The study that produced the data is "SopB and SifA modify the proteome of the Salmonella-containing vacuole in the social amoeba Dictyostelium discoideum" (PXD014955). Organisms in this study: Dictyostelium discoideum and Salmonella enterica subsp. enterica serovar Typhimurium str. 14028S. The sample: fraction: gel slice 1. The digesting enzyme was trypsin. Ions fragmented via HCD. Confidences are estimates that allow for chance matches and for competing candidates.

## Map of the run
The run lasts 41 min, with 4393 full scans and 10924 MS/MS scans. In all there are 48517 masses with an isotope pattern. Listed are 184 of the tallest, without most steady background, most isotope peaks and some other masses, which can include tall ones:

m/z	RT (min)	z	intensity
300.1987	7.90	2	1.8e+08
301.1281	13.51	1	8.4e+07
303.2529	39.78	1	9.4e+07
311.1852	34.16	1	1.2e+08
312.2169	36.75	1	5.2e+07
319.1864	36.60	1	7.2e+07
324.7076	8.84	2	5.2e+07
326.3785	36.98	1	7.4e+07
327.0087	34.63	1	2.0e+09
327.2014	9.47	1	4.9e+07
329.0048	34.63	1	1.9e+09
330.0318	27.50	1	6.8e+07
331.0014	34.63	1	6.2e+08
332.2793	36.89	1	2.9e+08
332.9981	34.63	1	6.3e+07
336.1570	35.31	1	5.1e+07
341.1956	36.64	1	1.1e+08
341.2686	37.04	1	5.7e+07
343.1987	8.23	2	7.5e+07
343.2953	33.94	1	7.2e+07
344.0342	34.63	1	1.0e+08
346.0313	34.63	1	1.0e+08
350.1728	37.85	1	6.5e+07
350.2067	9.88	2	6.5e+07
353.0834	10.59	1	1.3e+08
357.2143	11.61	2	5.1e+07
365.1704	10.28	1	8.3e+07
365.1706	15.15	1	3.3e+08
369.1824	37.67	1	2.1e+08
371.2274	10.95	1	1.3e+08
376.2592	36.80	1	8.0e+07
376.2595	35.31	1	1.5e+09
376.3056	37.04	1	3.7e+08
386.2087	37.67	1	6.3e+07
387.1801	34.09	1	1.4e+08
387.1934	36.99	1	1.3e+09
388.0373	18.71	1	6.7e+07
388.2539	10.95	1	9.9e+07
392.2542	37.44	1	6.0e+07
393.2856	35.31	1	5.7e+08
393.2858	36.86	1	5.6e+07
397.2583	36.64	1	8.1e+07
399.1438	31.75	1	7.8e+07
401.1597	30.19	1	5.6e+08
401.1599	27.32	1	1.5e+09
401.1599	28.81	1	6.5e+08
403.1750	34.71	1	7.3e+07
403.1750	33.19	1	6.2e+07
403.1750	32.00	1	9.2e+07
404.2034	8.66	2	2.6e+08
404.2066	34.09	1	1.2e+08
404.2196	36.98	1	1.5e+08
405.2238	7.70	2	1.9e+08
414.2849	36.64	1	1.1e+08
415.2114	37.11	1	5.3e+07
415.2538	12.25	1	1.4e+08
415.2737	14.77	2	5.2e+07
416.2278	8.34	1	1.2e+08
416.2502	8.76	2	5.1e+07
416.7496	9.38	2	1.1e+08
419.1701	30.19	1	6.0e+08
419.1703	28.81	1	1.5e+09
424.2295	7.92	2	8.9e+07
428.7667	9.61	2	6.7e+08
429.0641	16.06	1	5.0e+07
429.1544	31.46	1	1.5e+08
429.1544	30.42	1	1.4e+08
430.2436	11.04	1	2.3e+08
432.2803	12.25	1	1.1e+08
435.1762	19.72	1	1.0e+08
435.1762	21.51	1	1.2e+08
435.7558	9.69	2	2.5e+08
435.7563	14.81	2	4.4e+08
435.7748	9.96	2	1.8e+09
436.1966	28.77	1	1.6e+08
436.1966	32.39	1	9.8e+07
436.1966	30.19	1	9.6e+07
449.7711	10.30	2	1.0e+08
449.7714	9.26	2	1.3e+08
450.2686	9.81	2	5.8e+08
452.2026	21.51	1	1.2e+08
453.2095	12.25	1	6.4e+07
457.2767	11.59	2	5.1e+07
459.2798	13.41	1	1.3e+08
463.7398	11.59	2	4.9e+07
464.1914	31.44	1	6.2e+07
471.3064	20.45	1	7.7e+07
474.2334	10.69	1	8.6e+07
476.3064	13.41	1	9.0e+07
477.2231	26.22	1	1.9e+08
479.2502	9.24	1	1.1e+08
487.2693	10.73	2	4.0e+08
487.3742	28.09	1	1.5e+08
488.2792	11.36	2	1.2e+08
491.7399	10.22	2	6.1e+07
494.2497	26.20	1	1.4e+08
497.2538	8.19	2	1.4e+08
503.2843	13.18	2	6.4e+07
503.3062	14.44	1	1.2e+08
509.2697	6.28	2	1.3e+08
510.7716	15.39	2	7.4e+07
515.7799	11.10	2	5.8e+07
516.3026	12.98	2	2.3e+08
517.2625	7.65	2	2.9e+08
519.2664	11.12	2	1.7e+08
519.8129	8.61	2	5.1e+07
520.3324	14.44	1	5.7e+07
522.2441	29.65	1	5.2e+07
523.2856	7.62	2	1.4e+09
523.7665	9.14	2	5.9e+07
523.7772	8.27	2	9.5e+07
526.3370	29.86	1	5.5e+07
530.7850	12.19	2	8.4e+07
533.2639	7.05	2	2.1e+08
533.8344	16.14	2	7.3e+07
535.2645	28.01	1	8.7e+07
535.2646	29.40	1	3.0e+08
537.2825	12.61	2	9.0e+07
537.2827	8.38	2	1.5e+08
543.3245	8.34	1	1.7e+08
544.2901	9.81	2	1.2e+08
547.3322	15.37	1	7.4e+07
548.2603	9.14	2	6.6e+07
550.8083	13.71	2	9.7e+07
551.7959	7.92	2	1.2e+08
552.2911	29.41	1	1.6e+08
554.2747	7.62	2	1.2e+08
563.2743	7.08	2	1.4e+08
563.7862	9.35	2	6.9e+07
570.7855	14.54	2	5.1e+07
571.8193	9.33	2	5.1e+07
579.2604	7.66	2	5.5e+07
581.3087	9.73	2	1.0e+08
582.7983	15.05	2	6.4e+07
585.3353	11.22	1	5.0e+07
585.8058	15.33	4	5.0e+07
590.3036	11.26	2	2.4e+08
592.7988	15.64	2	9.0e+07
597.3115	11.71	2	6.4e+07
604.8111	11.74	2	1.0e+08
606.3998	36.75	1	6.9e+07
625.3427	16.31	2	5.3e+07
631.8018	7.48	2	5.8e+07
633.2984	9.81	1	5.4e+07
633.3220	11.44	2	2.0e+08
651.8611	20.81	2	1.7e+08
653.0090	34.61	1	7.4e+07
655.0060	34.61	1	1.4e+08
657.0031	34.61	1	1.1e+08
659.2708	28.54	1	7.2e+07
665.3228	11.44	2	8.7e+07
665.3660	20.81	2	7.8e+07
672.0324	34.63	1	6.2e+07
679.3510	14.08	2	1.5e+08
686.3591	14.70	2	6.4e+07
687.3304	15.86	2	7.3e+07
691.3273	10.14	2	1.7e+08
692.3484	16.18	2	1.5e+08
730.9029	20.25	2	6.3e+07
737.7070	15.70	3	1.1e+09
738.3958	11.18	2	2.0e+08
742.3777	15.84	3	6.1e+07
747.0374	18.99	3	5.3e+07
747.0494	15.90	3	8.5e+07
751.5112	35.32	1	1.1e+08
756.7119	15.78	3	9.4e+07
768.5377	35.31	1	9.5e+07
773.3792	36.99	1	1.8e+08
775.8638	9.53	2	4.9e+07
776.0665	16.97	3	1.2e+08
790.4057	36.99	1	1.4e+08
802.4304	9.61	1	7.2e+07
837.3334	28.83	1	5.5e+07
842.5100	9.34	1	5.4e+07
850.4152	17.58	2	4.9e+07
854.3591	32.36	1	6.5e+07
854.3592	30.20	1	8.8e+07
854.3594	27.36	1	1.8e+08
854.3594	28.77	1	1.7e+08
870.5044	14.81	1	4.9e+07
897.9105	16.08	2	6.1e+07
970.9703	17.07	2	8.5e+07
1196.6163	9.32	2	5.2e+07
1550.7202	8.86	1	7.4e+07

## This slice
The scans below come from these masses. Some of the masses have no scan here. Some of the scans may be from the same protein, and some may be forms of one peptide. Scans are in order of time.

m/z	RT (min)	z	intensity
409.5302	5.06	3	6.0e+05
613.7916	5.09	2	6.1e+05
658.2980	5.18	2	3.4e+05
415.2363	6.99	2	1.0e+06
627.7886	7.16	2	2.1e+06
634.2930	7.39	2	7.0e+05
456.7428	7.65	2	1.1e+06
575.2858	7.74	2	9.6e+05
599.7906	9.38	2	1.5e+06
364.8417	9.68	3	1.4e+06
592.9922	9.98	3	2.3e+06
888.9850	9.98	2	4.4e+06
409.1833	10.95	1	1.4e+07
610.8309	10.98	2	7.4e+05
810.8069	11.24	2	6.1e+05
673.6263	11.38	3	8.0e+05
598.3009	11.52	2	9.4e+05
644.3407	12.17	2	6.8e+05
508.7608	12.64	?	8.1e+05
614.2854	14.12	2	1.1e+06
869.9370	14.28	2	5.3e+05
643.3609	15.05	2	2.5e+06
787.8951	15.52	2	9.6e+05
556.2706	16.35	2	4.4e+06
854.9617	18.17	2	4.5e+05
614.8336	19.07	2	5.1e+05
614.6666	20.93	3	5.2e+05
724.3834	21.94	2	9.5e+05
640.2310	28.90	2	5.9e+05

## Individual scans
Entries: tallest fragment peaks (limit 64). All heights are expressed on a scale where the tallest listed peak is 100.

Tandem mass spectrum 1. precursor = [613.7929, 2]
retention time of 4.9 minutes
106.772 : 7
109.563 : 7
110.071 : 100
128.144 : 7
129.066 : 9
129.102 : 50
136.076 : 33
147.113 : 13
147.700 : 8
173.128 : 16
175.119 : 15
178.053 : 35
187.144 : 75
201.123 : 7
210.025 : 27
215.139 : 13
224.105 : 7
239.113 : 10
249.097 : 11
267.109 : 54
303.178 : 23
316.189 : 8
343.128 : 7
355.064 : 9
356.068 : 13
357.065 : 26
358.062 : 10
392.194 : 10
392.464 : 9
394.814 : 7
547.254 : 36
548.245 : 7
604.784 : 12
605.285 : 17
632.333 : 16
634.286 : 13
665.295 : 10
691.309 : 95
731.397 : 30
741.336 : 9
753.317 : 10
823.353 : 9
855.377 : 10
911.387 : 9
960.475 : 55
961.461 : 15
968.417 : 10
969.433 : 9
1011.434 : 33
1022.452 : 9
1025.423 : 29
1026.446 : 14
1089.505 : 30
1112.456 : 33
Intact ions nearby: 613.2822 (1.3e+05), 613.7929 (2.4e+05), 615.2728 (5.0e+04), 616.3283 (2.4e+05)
Matched peaks: Imm-H (110.07); y8 (960.48); b2 (267.11); y9 (1089.51); y6 (731.40); y2 (303.18); p-NH3 2+ (605.29); y5 (632.33); y1 (175.12); p-H2O 2+ (604.78); b2-H2O (249.10); a2 (239.11)
Sequences that fit:
1. HENDVSIEQR - probable, 85%

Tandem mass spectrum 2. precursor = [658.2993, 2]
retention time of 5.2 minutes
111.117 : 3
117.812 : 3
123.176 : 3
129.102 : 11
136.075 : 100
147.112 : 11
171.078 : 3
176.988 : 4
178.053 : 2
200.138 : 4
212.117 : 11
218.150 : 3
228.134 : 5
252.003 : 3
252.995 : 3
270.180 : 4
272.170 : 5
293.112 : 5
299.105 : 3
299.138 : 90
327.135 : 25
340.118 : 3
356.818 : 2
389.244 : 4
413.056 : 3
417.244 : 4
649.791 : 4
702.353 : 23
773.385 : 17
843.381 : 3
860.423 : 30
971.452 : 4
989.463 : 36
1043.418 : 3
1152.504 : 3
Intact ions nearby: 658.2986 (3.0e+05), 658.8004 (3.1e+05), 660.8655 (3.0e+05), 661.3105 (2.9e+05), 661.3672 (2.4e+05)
Matched peaks: Imm-Y (136.08); a2 (299.14); y11 (989.46); y10 (860.42); b2 (327.14); y8 (702.35); y9 (773.39); y1-H2O (129.10); y1 (147.11); int YE (293.11); y11-H2O (971.45); y5 (417.24); p-NH3 2+ (649.79); y2-H2O (200.14); y2 (218.15)
Sequences that fit:
1. YYESAGNNGAAAK - secure, 99%

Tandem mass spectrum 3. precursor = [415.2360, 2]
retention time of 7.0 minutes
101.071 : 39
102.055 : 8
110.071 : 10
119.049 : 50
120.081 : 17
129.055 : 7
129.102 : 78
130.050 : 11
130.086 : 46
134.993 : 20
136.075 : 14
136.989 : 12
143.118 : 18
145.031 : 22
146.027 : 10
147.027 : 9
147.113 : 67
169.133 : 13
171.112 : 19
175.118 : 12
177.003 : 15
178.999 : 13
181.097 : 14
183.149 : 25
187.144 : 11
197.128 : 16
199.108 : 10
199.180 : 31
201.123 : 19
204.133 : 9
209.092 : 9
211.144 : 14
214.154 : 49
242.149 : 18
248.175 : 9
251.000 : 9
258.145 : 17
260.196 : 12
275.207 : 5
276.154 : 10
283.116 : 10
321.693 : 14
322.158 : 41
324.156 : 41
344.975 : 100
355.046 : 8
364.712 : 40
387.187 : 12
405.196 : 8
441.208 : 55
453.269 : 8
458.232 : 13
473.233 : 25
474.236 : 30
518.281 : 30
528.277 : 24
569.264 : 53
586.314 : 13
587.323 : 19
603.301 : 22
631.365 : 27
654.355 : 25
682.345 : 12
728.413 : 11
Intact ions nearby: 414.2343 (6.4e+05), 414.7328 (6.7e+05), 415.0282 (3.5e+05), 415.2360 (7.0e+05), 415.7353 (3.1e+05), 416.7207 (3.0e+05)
Matched peaks: y1-H2O (129.10); y1 (147.11); y1-NH3 (130.09); y6 2+ (364.71); y4 (518.28); y5 (631.37); a2 (171.11); y2-H2O (258.15); b2-H2O (181.10); y3-H2O (387.19); y6 (728.41); y2 (276.15); b2 (199.11); int PILE (453.27); Imm-E (102.06); y3 (405.20)
Sequences that fit:
1. TPILEEK - secure, 99%

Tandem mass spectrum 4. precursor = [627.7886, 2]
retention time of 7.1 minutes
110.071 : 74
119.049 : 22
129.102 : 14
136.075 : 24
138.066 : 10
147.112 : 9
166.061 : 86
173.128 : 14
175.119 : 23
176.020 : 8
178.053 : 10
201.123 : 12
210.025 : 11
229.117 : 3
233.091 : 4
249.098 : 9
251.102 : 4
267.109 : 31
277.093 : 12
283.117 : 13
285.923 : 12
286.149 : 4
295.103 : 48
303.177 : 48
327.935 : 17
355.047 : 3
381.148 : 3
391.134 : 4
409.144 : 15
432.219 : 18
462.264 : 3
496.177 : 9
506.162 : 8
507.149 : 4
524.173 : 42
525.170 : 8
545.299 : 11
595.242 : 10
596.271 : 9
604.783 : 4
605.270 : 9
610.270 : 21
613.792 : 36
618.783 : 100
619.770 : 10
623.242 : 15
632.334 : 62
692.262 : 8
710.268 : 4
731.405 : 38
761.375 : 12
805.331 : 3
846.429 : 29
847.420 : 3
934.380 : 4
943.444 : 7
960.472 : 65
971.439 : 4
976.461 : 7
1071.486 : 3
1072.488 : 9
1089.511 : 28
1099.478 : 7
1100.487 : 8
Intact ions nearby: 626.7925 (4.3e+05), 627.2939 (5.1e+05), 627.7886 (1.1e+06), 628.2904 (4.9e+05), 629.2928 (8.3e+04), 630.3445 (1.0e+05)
Against scan 1, the neutral mass is about 27.99 Da heavier. Recurring here: that scan's y1, y2, y5, y6, y8 and y9. Moved by the same mass: that scan's b2 to 295.10.
Matched peaks: p-H2O 2+ (618.78); b1 (166.06); Imm-H (110.07); y8 (960.47); y5 (632.33); y2 (303.18); b2 (295.10); b4 (524.17); y6 (731.41); a2 (267.11); y7 (846.43); y9 (1089.51); y1 (175.12); y3 (432.22); b3 (409.14); b5 (623.24); int SI-CO (173.13); int SI (201.12); b2-H2O (277.09); y4 (545.30); a1 (138.07); a5 (595.24); y9-NH3 (1072.49); a4 (496.18); b6-H2O (692.26); b4-H2O (506.16); y8-NH3 (943.44); b3-H2O (391.13); y2-NH3 (286.15); b8-H2O (934.38); b4-NH3 (507.15); b6 (710.27); a3 (381.15)
Sequences that fit:
1. (+27.99)-HENDVSIEQR - probable, 90%

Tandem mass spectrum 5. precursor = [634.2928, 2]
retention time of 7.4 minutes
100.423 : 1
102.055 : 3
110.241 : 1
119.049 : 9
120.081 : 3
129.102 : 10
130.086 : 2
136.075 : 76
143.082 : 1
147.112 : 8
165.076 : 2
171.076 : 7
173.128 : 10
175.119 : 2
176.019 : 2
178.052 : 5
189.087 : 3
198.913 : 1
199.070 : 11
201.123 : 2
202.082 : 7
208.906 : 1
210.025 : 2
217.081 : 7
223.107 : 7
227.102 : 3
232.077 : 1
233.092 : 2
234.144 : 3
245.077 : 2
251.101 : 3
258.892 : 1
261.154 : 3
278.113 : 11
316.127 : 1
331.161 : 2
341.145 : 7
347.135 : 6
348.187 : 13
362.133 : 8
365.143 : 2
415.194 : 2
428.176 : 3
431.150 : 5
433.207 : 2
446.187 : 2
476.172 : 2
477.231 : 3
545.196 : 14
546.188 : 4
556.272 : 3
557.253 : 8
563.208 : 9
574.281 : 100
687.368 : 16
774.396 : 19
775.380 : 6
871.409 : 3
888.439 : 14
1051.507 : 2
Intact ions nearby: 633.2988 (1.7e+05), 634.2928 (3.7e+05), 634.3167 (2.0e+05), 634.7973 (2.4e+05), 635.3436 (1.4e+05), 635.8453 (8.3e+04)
Matched peaks: y5 (574.28); Imm-Y (136.08); y7 (774.40); y6 (687.37); y8 (888.44); y3 (348.19); int YN (278.11); b2-H2O (199.07); int SL-CO (173.13); y1-H2O (129.10); b5-H2O (563.21); y5-NH3 (557.25); b3-H2O (362.13); y1 (147.11); b2 (217.08); int SY-CO (223.11); int PEN (341.15); int NS (202.08); int SYN-H2O (347.14); a2 (189.09); int PE (227.10); y2 (234.14); y8-NH3 (871.41); a1 (102.06); y5-H2O (556.27); int PENS (428.18); int SY (251.10); y4 (477.23); int SYN (365.14); y3-NH3 (331.16); y9 (1051.51); int SL (201.12); b4-H2O (476.17); int SY-H2O (233.09); y1-NH3 (130.09)
Sequences that fit:
1. ESYNSLPENSK - secure, 99%

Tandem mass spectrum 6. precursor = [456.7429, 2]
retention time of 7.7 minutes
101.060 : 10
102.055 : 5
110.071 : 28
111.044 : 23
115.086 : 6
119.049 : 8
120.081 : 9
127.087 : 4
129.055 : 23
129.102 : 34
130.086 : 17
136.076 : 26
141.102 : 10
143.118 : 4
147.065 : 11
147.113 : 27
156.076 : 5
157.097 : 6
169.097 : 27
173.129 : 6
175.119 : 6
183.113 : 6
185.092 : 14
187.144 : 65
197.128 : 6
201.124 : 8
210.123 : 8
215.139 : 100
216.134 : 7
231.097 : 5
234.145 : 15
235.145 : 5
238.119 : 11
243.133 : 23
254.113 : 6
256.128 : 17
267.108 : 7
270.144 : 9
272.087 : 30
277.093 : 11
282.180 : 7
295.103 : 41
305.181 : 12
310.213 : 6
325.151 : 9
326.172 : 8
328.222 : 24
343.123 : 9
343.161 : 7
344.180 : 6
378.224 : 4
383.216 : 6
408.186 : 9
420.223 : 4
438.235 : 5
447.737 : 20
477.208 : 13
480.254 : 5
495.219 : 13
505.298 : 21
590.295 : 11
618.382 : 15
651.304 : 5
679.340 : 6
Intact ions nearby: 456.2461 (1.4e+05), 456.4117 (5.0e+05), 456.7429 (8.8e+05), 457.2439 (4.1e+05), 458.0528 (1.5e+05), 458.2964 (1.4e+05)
Matched peaks: b2 (295.10); y1-H2O (129.10); Imm-H (110.07); y1 (147.11); y5 (505.30); p-H2O 2+ (447.74); y1-NH3 (130.09); y2 (234.15); y6 (618.38); b4 (495.22); b4-H2O (477.21); y3 (305.18); b5-H2O (590.30); b2-H2O (277.09); b3 (408.19); y4-NH3 2+ (201.12); y2-H2O (216.13); a2 (267.11); b6 (679.34); Imm-E (102.06); y7 2+ (378.22)
Sequences that fit:
1. (+27.99)-EHISIASK - probable, 90%

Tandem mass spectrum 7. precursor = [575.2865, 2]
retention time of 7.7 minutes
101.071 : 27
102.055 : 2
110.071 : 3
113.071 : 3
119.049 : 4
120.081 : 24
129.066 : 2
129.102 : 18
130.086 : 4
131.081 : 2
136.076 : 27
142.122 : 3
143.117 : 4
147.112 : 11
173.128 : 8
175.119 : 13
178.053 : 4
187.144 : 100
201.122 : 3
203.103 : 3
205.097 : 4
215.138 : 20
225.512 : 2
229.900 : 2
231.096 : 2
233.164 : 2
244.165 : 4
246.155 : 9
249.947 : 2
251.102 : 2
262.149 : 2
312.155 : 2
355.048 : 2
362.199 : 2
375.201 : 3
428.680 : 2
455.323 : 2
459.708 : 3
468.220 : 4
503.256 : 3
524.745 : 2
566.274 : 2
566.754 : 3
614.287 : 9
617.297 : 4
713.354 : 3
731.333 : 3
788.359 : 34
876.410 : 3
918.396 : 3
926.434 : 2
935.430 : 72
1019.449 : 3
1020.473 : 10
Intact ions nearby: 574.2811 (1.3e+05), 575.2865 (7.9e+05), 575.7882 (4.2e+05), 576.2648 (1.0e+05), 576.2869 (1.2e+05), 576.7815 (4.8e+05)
Matched peaks: a2 (187.14); y8 (935.43); y7 (788.36); Imm-Q (101.07); Imm-F (120.08); b2 (215.14); y1 (175.12); y2 (246.16); int FG (205.10); y5 (617.30); y8 2+ (468.22); y3 (375.20); y4 (503.26); y6 (731.33); y8-NH3 (918.40); y8-NH3 2+ (459.71); Imm-E (102.06); p-H2O 2+ (566.27)
Sequences that fit:
1. TIFGNNQEAR - secure, 99%

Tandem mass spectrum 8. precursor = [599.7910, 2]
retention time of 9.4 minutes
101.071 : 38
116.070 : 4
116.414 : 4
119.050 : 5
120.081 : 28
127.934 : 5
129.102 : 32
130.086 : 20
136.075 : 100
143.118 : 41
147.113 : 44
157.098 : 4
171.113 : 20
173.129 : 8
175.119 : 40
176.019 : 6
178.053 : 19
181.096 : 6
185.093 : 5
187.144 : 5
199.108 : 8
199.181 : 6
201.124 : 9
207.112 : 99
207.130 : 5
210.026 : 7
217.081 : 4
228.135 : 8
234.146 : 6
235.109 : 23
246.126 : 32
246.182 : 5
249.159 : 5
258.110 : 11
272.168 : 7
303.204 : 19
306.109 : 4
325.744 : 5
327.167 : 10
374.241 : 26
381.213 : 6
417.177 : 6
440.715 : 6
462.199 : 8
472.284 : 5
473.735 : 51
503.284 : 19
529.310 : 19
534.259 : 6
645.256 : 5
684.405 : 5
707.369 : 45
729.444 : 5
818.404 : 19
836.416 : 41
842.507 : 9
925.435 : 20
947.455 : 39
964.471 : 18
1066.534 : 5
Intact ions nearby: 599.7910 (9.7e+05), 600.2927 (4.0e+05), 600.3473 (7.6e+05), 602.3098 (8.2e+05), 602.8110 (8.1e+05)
Matched peaks: Imm-Y (136.08); a2 (207.11); y9-H2O 2+ (473.74); y7 (707.37); y1 (147.11); y8 (836.42); y9-NH3 (947.46); Imm-Q (101.07); y1-H2O (129.10); Imm-F (120.08); y4 (374.24); b2 (235.11); y1-NH3 (130.09); y8-H2O (818.40); y5 (503.28); y3 (303.20); y9 (964.47); int QE (258.11); int QEGF (462.20); int AGV (228.14); y2 (246.18); int GV (157.10)
Sequences that fit:
1. AYQEGFEAGVK - secure, 99%

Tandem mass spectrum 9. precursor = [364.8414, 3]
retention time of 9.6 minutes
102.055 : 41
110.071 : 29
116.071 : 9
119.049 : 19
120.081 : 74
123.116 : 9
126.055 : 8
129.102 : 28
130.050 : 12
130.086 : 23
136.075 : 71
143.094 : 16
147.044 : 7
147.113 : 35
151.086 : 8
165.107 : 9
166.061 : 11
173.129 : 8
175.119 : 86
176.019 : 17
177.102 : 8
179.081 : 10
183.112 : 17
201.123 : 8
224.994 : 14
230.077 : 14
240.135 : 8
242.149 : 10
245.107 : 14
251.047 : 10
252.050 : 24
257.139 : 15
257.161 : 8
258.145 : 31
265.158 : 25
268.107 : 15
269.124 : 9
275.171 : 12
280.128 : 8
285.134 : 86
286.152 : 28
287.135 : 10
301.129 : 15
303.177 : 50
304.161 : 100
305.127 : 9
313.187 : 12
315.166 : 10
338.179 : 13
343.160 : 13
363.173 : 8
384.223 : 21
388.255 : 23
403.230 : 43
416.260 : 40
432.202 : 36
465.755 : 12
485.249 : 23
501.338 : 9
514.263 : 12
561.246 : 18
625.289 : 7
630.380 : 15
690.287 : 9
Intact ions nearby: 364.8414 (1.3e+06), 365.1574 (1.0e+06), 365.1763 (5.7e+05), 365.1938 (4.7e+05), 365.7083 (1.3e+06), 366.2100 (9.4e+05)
Matched peaks: y1 (175.12); y3 (403.23); Imm-E (102.06); b3 (432.20); b4 (561.25); y4-H2O (514.26); b5 (690.29)
Sequences that fit:
1. QRM(+15.99)EEIDR - outside chance, 35%

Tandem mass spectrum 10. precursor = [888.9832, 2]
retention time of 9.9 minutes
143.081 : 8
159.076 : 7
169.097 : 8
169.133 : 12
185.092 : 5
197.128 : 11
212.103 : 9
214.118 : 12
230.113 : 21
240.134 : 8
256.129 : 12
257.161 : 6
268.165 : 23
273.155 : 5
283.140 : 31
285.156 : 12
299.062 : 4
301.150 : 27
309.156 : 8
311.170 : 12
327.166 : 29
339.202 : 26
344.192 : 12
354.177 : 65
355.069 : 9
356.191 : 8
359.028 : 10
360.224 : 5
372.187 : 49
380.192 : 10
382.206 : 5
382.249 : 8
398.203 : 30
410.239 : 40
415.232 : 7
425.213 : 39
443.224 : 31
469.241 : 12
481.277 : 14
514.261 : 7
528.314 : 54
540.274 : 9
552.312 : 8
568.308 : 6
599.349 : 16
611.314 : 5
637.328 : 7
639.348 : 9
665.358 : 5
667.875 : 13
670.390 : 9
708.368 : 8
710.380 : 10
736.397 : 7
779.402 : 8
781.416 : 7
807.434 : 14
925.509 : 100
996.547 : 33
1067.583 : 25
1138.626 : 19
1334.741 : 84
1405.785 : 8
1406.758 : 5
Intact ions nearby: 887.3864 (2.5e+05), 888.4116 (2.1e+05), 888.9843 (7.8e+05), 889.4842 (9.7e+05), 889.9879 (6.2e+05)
Matched peaks: y11 (925.51); y16 (1334.74); b5-H2O (354.18); y6 (528.31); b5 (372.19); int PVAAA (410.24); b6-H2O (425.21); y12 (996.55); b4-H2O (283.14); b6 (443.22); int PSAAA (398.20); int AAPS (327.17); b4 (301.15); int AAPV (339.20); y13 (1067.58); int APV (268.17); b3 (230.11); y14 (1138.63); y7 (599.35); y16 2+ (667.88); int AAA (214.12); int AAAA (285.16); int PV-CO (169.13); int APS (256.13); int AAAP (311.17); a5 (344.19); int PV (197.13); b9 (710.38); b8 (639.35); b3-H2O (212.10); b7 (540.27); y8 (670.39); int AA (143.08); int AAP (240.13); y17 (1405.79); int AP (169.10); a6 (415.23); b10 (781.42); b2 (159.08); y4 (360.22); a4 (273.16); int PAAAA (382.21); int PS (185.09)
Sequences that fit:
1. SAAAAAPVAAAPSAAAPAAAAK - secure, 99%

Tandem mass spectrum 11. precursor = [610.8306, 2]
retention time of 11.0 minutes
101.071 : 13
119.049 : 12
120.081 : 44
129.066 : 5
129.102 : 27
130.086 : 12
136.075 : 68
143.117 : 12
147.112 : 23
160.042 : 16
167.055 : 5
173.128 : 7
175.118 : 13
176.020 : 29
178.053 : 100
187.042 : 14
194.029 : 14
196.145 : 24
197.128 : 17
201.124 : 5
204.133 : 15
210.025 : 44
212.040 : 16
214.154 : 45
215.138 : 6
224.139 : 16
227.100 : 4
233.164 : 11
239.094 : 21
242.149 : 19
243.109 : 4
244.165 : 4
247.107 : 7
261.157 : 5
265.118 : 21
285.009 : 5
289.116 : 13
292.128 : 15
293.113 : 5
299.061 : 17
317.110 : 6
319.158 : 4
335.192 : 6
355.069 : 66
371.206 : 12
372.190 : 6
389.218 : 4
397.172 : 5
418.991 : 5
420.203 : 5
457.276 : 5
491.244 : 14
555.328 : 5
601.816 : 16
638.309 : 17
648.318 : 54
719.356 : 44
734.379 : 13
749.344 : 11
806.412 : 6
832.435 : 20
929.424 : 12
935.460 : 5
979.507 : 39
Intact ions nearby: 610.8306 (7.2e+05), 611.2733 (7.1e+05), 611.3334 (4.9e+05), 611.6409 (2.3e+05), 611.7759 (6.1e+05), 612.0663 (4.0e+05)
Matched peaks: y6 (648.32); a2 (214.15); y7 (719.36); Imm-F (120.08); y9 (979.51); y1-H2O (129.10); y1 (147.11); y8 (832.44); b2 (242.15); b2-H2O (224.14); a1 (101.07); b3-H2O (371.21); y1-NH3 (130.09); y3 (335.19); b3-NH3 (372.19); b5-H2O (555.33); b3 (389.22)
Sequences that fit:
1. QIFIAPSETSK - secure, 99%

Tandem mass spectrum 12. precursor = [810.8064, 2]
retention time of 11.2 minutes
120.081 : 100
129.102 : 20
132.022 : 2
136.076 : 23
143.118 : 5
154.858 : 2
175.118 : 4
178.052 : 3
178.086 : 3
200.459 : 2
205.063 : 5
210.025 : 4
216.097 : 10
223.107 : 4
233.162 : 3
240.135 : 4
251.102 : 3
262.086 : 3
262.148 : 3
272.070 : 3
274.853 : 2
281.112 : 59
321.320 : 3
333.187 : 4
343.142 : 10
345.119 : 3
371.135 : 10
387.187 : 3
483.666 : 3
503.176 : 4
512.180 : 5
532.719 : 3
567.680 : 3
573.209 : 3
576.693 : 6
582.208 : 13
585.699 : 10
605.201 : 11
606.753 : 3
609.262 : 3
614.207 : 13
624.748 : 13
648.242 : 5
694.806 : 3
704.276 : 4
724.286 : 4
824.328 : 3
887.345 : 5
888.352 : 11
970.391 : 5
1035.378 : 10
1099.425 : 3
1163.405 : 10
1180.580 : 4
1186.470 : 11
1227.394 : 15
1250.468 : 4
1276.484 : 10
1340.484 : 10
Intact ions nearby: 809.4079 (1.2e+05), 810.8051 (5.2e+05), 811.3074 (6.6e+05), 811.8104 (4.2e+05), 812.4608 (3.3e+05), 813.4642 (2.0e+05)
Matched peaks: Imm-F (120.08); y2 (281.11); b11 (1227.39); b11 2+ (614.21); b11-H2O 2+ (605.20); b10 2+ (585.70); b11-CH4SO (1163.41); b12 (1340.48); b10-H2O 2+ (576.69); b9 2+ (512.18); int M(+15.99)G (205.06); b6 (704.28); b2-H2O (240.14); b9-H2O 2+ (503.18); b8 2+ (483.67); int GM(+15.99)G (262.09); b3 (387.19)
Sequences that fit:
1. KEESDDDM(+15.99)GM(+15.99)GLFD - secure, 99%

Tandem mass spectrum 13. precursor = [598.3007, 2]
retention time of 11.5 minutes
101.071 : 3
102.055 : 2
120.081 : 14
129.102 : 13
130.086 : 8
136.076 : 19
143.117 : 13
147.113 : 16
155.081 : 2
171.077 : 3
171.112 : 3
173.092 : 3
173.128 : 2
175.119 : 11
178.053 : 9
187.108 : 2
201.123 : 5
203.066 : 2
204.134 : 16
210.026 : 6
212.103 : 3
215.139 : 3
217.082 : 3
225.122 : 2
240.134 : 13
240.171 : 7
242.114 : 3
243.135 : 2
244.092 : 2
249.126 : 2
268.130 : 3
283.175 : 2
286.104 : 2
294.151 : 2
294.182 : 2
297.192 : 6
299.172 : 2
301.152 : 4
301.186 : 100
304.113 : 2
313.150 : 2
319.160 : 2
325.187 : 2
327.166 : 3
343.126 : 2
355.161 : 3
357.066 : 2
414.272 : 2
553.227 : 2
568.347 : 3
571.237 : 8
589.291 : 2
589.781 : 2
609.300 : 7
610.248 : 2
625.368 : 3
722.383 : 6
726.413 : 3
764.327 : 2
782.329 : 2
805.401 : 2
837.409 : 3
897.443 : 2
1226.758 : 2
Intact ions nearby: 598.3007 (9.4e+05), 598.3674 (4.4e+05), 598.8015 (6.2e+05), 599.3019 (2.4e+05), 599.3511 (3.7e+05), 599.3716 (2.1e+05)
Matched peaks: y3 (301.19); y1 (147.11); y2 (204.13); int GI-CO (143.12); y1-H2O (129.10); a3 (240.13); b6 (571.24); y1-NH3 (130.09); y6 (568.35); b3 (268.13); y7 (625.37); int DT (217.08); b4 (355.16); y8 (726.41); int GPG (212.10); Imm-Q (101.07); int GI (171.11); a4 (327.17); y2-NH3 (187.11); b9-H2O (764.33); y3-H2O (283.18); int SD (203.07); y4 (414.27); int TGPG (313.15); int GPGI (325.19); b7-H2O (610.25); p-H2O 2+ (589.29); int SDT (304.11); int SDT-H2O (286.10); b9 (782.33); int GP (155.08); p-NH3 2+ (589.78); b6-H2O (553.23)
Sequences that fit:
1. (-17.03)-QGVSDTGPGIPGK - secure, 99%

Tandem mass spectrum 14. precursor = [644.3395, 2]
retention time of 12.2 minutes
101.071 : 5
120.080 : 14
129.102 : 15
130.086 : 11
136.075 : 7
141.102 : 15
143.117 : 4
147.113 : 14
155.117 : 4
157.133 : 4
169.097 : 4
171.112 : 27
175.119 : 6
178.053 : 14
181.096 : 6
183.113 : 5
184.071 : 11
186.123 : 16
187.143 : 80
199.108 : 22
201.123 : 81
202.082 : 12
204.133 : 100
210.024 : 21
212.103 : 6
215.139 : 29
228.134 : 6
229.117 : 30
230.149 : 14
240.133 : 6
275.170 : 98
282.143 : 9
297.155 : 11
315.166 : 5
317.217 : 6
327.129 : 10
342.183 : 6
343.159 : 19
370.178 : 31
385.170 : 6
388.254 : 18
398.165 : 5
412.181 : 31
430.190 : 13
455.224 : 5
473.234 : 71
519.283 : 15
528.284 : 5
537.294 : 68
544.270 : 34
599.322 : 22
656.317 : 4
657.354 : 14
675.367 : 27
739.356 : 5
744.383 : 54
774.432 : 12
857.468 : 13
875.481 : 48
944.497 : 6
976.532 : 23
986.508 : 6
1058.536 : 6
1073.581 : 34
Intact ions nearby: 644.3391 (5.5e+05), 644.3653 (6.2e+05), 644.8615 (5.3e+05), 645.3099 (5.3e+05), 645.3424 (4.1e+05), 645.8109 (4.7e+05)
Matched peaks: a2 (201.12); y4 (473.23); y7 (744.38); y5 (544.27); b4-H2O (412.18); b2 (229.12); b3 (343.16); y1-H2O (129.10); y6 (657.35); y1 (147.11); y8 (857.47); b4 (430.19); y1-NH3 (130.09); int PND (327.13); y9 (944.50); y10 (1058.54); a3 (315.17); int APND (398.17); y4-H2O (455.22)
Sequences that fit:
1. DINSISIAPNDK with an M+1 precursor - probable, 90%

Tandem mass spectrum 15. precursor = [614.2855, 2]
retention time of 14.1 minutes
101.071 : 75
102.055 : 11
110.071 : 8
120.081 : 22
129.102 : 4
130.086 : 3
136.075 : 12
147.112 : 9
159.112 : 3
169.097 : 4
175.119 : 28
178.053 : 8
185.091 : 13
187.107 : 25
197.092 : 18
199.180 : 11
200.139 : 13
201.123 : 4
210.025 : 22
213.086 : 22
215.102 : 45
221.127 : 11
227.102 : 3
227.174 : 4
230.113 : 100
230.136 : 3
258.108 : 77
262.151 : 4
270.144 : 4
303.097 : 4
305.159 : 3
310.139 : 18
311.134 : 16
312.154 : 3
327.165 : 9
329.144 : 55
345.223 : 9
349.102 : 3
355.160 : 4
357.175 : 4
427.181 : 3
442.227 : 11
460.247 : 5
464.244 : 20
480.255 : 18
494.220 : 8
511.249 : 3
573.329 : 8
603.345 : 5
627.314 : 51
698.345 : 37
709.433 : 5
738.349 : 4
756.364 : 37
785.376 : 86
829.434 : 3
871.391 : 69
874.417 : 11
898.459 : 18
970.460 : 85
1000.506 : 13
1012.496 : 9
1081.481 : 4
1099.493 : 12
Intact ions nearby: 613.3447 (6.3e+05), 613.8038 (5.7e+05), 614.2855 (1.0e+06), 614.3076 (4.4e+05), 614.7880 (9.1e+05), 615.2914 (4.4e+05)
Matched peaks: a2 (230.11); y8 (970.46); b2 (258.11); a1 (101.07); y7 (871.39); int VD (215.10); y6 (756.36); y1 (175.12); int VD-CO (187.11); Imm-F (120.08); y4 (480.26); y9 (1099.49); Imm-E (102.06); b3 (357.18); y9-H2O (1081.48); y6-H2O (738.35); y2-NH3 (305.16)
Sequences that fit:
1. (+57.02)-AEVDEFSAFR - favoured, 75%
2. AE(+57.02)VDEFSAFR - outside chance, 10%
Localization is not certain.

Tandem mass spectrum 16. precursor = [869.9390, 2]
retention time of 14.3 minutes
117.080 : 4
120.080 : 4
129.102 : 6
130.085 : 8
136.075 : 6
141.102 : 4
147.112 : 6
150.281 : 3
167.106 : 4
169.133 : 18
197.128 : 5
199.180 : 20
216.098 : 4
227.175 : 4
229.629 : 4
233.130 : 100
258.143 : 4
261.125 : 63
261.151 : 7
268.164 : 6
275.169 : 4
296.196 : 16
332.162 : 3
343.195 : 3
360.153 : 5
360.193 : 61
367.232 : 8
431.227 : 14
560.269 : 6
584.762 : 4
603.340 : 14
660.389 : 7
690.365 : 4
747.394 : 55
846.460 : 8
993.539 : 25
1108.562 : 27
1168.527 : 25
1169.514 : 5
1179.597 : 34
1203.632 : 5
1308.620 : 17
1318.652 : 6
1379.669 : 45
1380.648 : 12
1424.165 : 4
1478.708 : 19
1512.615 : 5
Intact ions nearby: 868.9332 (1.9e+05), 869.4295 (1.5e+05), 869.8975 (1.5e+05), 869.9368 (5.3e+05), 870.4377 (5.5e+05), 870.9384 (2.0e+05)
Matched peaks: a2 (233.13); b2 (261.13); b3 (360.19); y7 (747.39); y13 (1379.67); y11 (1179.60); y10 (1108.56); y9 (993.54); y14 (1478.71); y12 (1308.62); b3-CH4SO (296.20); b4 (431.23); y5 (603.34); y1-NH3 (130.09); y8 (846.46); b4-CH4SO (367.23); y1 (147.11); y1-H2O (129.10); b5 (560.27); b2-CH4SO (197.13); y6 (690.37); Imm-F (120.08); y2 (275.17); int SQ (216.10); y2-NH3 (258.14)
Sequences that fit:
1. M(+15.99)IVAEADFVGSSQLQK - secure, 99%

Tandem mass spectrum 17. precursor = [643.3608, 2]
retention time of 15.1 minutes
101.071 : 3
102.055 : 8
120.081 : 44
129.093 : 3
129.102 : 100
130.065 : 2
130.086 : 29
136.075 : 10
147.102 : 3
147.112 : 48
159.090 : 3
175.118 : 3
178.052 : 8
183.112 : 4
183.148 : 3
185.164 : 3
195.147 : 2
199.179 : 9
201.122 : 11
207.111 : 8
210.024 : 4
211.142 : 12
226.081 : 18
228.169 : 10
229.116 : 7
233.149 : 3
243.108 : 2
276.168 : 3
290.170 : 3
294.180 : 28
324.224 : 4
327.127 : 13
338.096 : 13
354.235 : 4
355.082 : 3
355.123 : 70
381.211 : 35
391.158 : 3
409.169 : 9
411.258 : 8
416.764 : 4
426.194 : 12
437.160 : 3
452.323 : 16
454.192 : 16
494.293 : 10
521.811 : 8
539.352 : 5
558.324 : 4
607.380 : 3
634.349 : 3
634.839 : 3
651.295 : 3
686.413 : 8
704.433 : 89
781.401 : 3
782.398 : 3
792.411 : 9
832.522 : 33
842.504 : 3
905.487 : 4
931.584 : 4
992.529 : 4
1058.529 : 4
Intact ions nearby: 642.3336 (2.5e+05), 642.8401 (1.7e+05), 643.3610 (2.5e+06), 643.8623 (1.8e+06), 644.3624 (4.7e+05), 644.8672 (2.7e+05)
Matched peaks: y1-H2O (129.10); y6 (704.43); b3 (355.12); y1 (147.11); Imm-F (120.08); y3 (381.21); y7 (832.52); y1-NH3 (130.09); y2 (294.18); b2 (226.08); b4 (454.19); int KPLI (452.32); b3-NH3 (338.10); a3 (327.13); a4 (426.19); int PL (211.14); int IS (201.12); y4 (494.29); int VK (228.17); b7 (792.41); y6-H2O (686.41); y9-H2O 2+ (521.81); int PLIS (411.26); Imm-E (102.06); int EV (229.12); y7 2+ (416.76); y8 (931.58); int IS-H2O (183.11); int PLISF (558.32); int PLI (324.22); b9 (992.53); int PL-CO (183.15); b4-NH3 (437.16); p-H2O 2+ (634.35); y5 (607.38); y2-H2O (276.17); Imm-Q (101.07); p-NH3 2+ (634.84)
Sequences that fit:
1. (-17.03)-QNEVKPLISFK - secure, 99%

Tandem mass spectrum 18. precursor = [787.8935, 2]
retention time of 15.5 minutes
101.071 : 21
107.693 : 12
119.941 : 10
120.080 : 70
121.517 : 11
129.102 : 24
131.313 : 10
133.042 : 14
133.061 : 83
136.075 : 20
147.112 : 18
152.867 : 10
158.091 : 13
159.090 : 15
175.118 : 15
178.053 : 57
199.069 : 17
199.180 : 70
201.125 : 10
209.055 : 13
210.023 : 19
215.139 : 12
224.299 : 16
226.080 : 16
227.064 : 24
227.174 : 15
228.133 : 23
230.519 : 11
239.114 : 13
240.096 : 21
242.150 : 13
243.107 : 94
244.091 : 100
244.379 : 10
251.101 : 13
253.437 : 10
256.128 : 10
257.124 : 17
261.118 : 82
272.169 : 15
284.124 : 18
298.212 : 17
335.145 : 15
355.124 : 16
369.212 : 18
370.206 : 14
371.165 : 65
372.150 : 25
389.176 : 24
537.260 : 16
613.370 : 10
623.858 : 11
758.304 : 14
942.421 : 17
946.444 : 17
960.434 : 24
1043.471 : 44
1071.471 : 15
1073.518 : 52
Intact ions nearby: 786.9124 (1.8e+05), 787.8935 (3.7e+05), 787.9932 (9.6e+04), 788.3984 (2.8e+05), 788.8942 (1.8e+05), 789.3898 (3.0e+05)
Matched peaks: y2-NH3 (244.09); y2-H2O (243.11); y1 (133.06); y2 (261.12); a2 (199.18); y3-H2O (371.17); b10 (1073.52); y3-NH3 (372.15); b9 (960.43); y3 (389.18); Imm-Q (101.07); b3 (298.21); b9-H2O (942.42); b2 (227.17); Imm-C(cam) (133.04); int LQQ (370.21)
Sequences that fit:
1. LIAETC(+57.02)GTNLLQQN - secure, 99%

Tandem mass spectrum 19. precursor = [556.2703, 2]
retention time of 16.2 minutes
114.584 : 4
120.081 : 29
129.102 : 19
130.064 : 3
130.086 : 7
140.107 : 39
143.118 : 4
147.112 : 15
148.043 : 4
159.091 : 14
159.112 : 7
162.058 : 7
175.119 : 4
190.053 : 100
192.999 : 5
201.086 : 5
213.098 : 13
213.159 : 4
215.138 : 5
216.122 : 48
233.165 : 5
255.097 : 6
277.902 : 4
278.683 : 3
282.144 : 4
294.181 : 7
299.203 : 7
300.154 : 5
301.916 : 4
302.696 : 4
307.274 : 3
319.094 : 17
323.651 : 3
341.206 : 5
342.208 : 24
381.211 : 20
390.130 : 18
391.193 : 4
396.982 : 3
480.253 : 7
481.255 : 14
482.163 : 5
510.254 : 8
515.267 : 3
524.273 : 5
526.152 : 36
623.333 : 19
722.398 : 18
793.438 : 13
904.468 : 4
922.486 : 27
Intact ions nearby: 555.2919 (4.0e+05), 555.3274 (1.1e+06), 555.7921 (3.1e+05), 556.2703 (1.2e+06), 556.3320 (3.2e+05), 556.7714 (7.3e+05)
Matched peaks: b1 (190.05); Imm-F (120.08); y8 (922.49); y3 (381.21); y1-H2O (129.10); y5 (623.33); y6 (722.40); b3 (390.13); b2 (319.09); y1 (147.11); y7 (793.44); y4 (510.25); a1 (162.06); y2 (294.18); y1-NH3 (130.09); b2-CH4SO (255.10); int EA (201.09); int EAV (300.15); y8-H2O (904.47); int VI (213.16); int EAV-H2O (282.14)
Sequences that fit:
1. (+42.01)-M(+15.99)EAVIESFK - secure, 99%

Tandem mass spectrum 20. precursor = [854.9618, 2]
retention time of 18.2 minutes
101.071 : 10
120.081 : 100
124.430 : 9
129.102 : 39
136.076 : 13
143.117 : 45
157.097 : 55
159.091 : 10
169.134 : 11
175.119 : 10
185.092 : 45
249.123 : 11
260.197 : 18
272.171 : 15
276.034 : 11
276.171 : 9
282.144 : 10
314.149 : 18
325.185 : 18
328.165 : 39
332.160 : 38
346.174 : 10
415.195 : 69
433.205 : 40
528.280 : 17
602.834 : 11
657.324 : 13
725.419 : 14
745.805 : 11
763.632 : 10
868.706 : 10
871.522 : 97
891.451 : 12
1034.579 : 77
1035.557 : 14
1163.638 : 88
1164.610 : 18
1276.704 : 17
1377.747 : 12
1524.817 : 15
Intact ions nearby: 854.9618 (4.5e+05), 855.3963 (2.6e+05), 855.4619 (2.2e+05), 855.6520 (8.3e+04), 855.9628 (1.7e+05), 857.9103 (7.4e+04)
Matched peaks: Imm-F (120.08); y8 (871.52); y10 (1163.64); y9 (1034.58); b4-H2O (415.20); a2 (157.10); b2 (185.09); b4 (433.21); y1-H2O (129.10); int PFT-H2O (328.17); b3 (332.16); int PVQ (325.19); y2 (260.20); b3-H2O (314.15); y11 (1276.70); b5-H2O (528.28); y13 (1524.82); Imm-Y (136.08); b6-H2O (657.32); y12 (1377.75); int FT (249.12); int PFT (346.17); Imm-Q (101.07)
Sequences that fit:
1. SPFTIEYPVQSSIIK - secure, 99%

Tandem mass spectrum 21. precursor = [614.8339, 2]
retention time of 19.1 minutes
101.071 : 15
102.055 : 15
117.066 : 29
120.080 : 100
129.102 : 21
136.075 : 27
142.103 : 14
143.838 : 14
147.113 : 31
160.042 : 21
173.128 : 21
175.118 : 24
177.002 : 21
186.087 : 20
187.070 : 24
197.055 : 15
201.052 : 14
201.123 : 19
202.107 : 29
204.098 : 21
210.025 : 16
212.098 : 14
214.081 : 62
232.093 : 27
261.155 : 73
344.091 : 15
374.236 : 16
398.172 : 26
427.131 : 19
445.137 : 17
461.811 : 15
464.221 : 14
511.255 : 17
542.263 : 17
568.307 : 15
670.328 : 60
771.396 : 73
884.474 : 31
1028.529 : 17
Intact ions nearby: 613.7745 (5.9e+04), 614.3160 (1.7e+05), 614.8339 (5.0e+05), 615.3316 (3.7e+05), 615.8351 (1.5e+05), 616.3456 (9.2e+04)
Matched peaks: no assignments
Sequences that fit: unknown

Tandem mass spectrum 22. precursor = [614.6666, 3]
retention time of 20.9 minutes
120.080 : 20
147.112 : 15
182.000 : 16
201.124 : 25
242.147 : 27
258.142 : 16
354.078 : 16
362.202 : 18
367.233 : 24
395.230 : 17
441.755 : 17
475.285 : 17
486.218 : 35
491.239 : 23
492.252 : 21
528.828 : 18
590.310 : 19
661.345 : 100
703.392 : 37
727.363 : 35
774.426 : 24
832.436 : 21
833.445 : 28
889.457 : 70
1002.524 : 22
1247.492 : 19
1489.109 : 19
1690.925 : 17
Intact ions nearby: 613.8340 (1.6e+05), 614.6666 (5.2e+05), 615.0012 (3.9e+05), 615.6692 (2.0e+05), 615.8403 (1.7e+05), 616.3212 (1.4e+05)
Matched peaks: y6 (661.35); y8 (889.46); b6 (727.36); b4 (486.22); b2 (242.15); int SL (201.12); y7 (774.43); y9 (1002.52); y4 (475.29); y2-NH3 (258.14); y1 (147.11)
Sequences that fit:
1. LQDEQIILDLGESLQK - secure, 99%

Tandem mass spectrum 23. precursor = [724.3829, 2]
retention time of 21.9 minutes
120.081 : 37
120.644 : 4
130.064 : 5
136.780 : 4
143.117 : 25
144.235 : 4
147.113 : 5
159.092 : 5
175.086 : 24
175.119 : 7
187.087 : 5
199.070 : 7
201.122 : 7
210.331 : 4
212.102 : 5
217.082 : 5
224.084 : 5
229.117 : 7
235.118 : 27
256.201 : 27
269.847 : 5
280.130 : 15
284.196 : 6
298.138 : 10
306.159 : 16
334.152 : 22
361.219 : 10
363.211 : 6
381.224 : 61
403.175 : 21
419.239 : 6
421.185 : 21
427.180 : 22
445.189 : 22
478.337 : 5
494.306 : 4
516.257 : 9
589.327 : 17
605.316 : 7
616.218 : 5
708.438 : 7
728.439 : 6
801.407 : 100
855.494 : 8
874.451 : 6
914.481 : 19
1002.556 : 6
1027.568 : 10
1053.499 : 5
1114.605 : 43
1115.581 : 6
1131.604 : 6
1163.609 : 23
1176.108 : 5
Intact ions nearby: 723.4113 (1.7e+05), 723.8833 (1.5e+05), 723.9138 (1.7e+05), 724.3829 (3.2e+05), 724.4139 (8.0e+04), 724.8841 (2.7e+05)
Matched peaks: y7 (801.41); y10 (1114.61); Imm-F (120.08); b2 (334.15); b3-H2O (403.18); b3 (421.19); y8 (914.48); y5 (589.33); a2 (306.16); y3 (361.22); y9 (1027.57); b4-H2O (516.26); y1 (175.12); int DI (229.12); int SL (201.12); Imm-W (159.09)
Sequences that fit:
1. FWSLIPDIDSVR - secure, 99%

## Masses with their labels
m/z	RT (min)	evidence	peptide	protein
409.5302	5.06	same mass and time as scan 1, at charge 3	HENDVSIEQR	ssr3
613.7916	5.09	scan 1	HENDVSIEQR	ssr3
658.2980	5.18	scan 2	YYESAGNNGAAAK	eif3C
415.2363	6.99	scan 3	TPILEEK	PH domain-containing protein (Q86L43)
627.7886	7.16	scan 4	(+27.99)-HENDVSIEQR	ssr3
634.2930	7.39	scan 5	ESYNSLPENSK	utp13
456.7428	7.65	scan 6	(+27.99)-EHISIASK	ssr3
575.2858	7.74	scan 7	TIFGNNQEAR	PH domain-containing protein (Q86L43)
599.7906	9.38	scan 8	AYQEGFEAGVK	Uncharacterized protein (Q54H66)
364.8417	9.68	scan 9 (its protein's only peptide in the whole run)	QRM(+15.99)EEIDR (only a guess)	Uncharacterized protein (A0A3U0ZEM7), if the peptide is right (rests on one peptide)
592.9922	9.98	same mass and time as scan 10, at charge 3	SAAAAAPVAAAPSAAAPAAAAK	rplp0
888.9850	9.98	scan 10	SAAAAAPVAAAPSAAAPAAAAK	rplp0
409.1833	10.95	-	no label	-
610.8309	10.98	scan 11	QIFIAPSETSK	eif3C
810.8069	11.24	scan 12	KEESDDDM(+15.99)GM(+15.99)GLFD	rplp0 (or a close relative)
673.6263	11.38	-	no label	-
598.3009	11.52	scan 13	(-17.03)-QGVSDTGPGIPGK	PH domain-containing protein (Q86L43)
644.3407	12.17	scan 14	DINSISIAPNDK with an M+1 precursor	utp13
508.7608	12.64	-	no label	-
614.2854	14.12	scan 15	(+57.02)-AEVDEFSAFR (site uncertain)	ssr3
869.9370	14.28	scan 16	M(+15.99)IVAEADFVGSSQLQK	rplp0
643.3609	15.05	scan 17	(-17.03)-QNEVKPLISFK	Peptidase A22B family protein (Q54CN9)
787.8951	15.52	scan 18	LIAETC(+57.02)GTNLLQQN	Uncharacterized protein (Q54H66)
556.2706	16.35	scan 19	(+42.01)-M(+15.99)EAVIESFK	Peptidase A22B family protein (Q54CN9)
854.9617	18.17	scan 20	SPFTIEYPVQSSIIK	PH domain-containing protein (Q86L43)
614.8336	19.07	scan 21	no label	-
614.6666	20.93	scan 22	LQDEQIILDLGESLQK	eif3C
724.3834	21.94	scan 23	FWSLIPDIDSVR	eif3C
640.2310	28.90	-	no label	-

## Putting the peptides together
- Scans 1, 4, 6 and 15: 3 peptides of Translocon-associated protein subunit gamma (ssr3, Q55GT5). These scans cover residues 2-21 and 85-92 of its 170 residues.
- Scans 2, 11, 22 and 23: 4 peptides of Eukaryotic translation initiation factor 3 subunit C (eif3C, Q54X97). These scans cover residues 458-486, 693-703 and 730-741 of its 936 residues.
- Scans 3, 7, 13 and 20: 4 peptides of PH domain-containing protein (DDB_G0272765, Q86L43). These scans cover residues 177-189, 406-420, 1024-1030 and 1412-1421 of its 1709 residues.
- Scans 5 and 14: 2 peptides of WD40 repeat-containing protein (utp13, Q7KWS8). These scans cover residues 264-274 and 529-540 of its 902 residues.
- Scans 8 and 18: 2 peptides of Uncharacterized protein (DDB_G0289679, Q54H66). These scans cover residues 54-64 and 82-95 of its 95 residues.
- Scans 10, 12 and 16: 3 peptides of Large ribosomal subunit protein uL10 (rplp0, P22685). These scans cover residues 26-41, 263-284 and 292-305 of its 305 residues. 1 of the peptides could also come from a close relative.
- Scans 17 and 19: 2 peptides of Peptidase A22B family protein (DDB_G0292836, Q54CN9). These scans cover residues 1-9 and 124-134 of its 354 residues.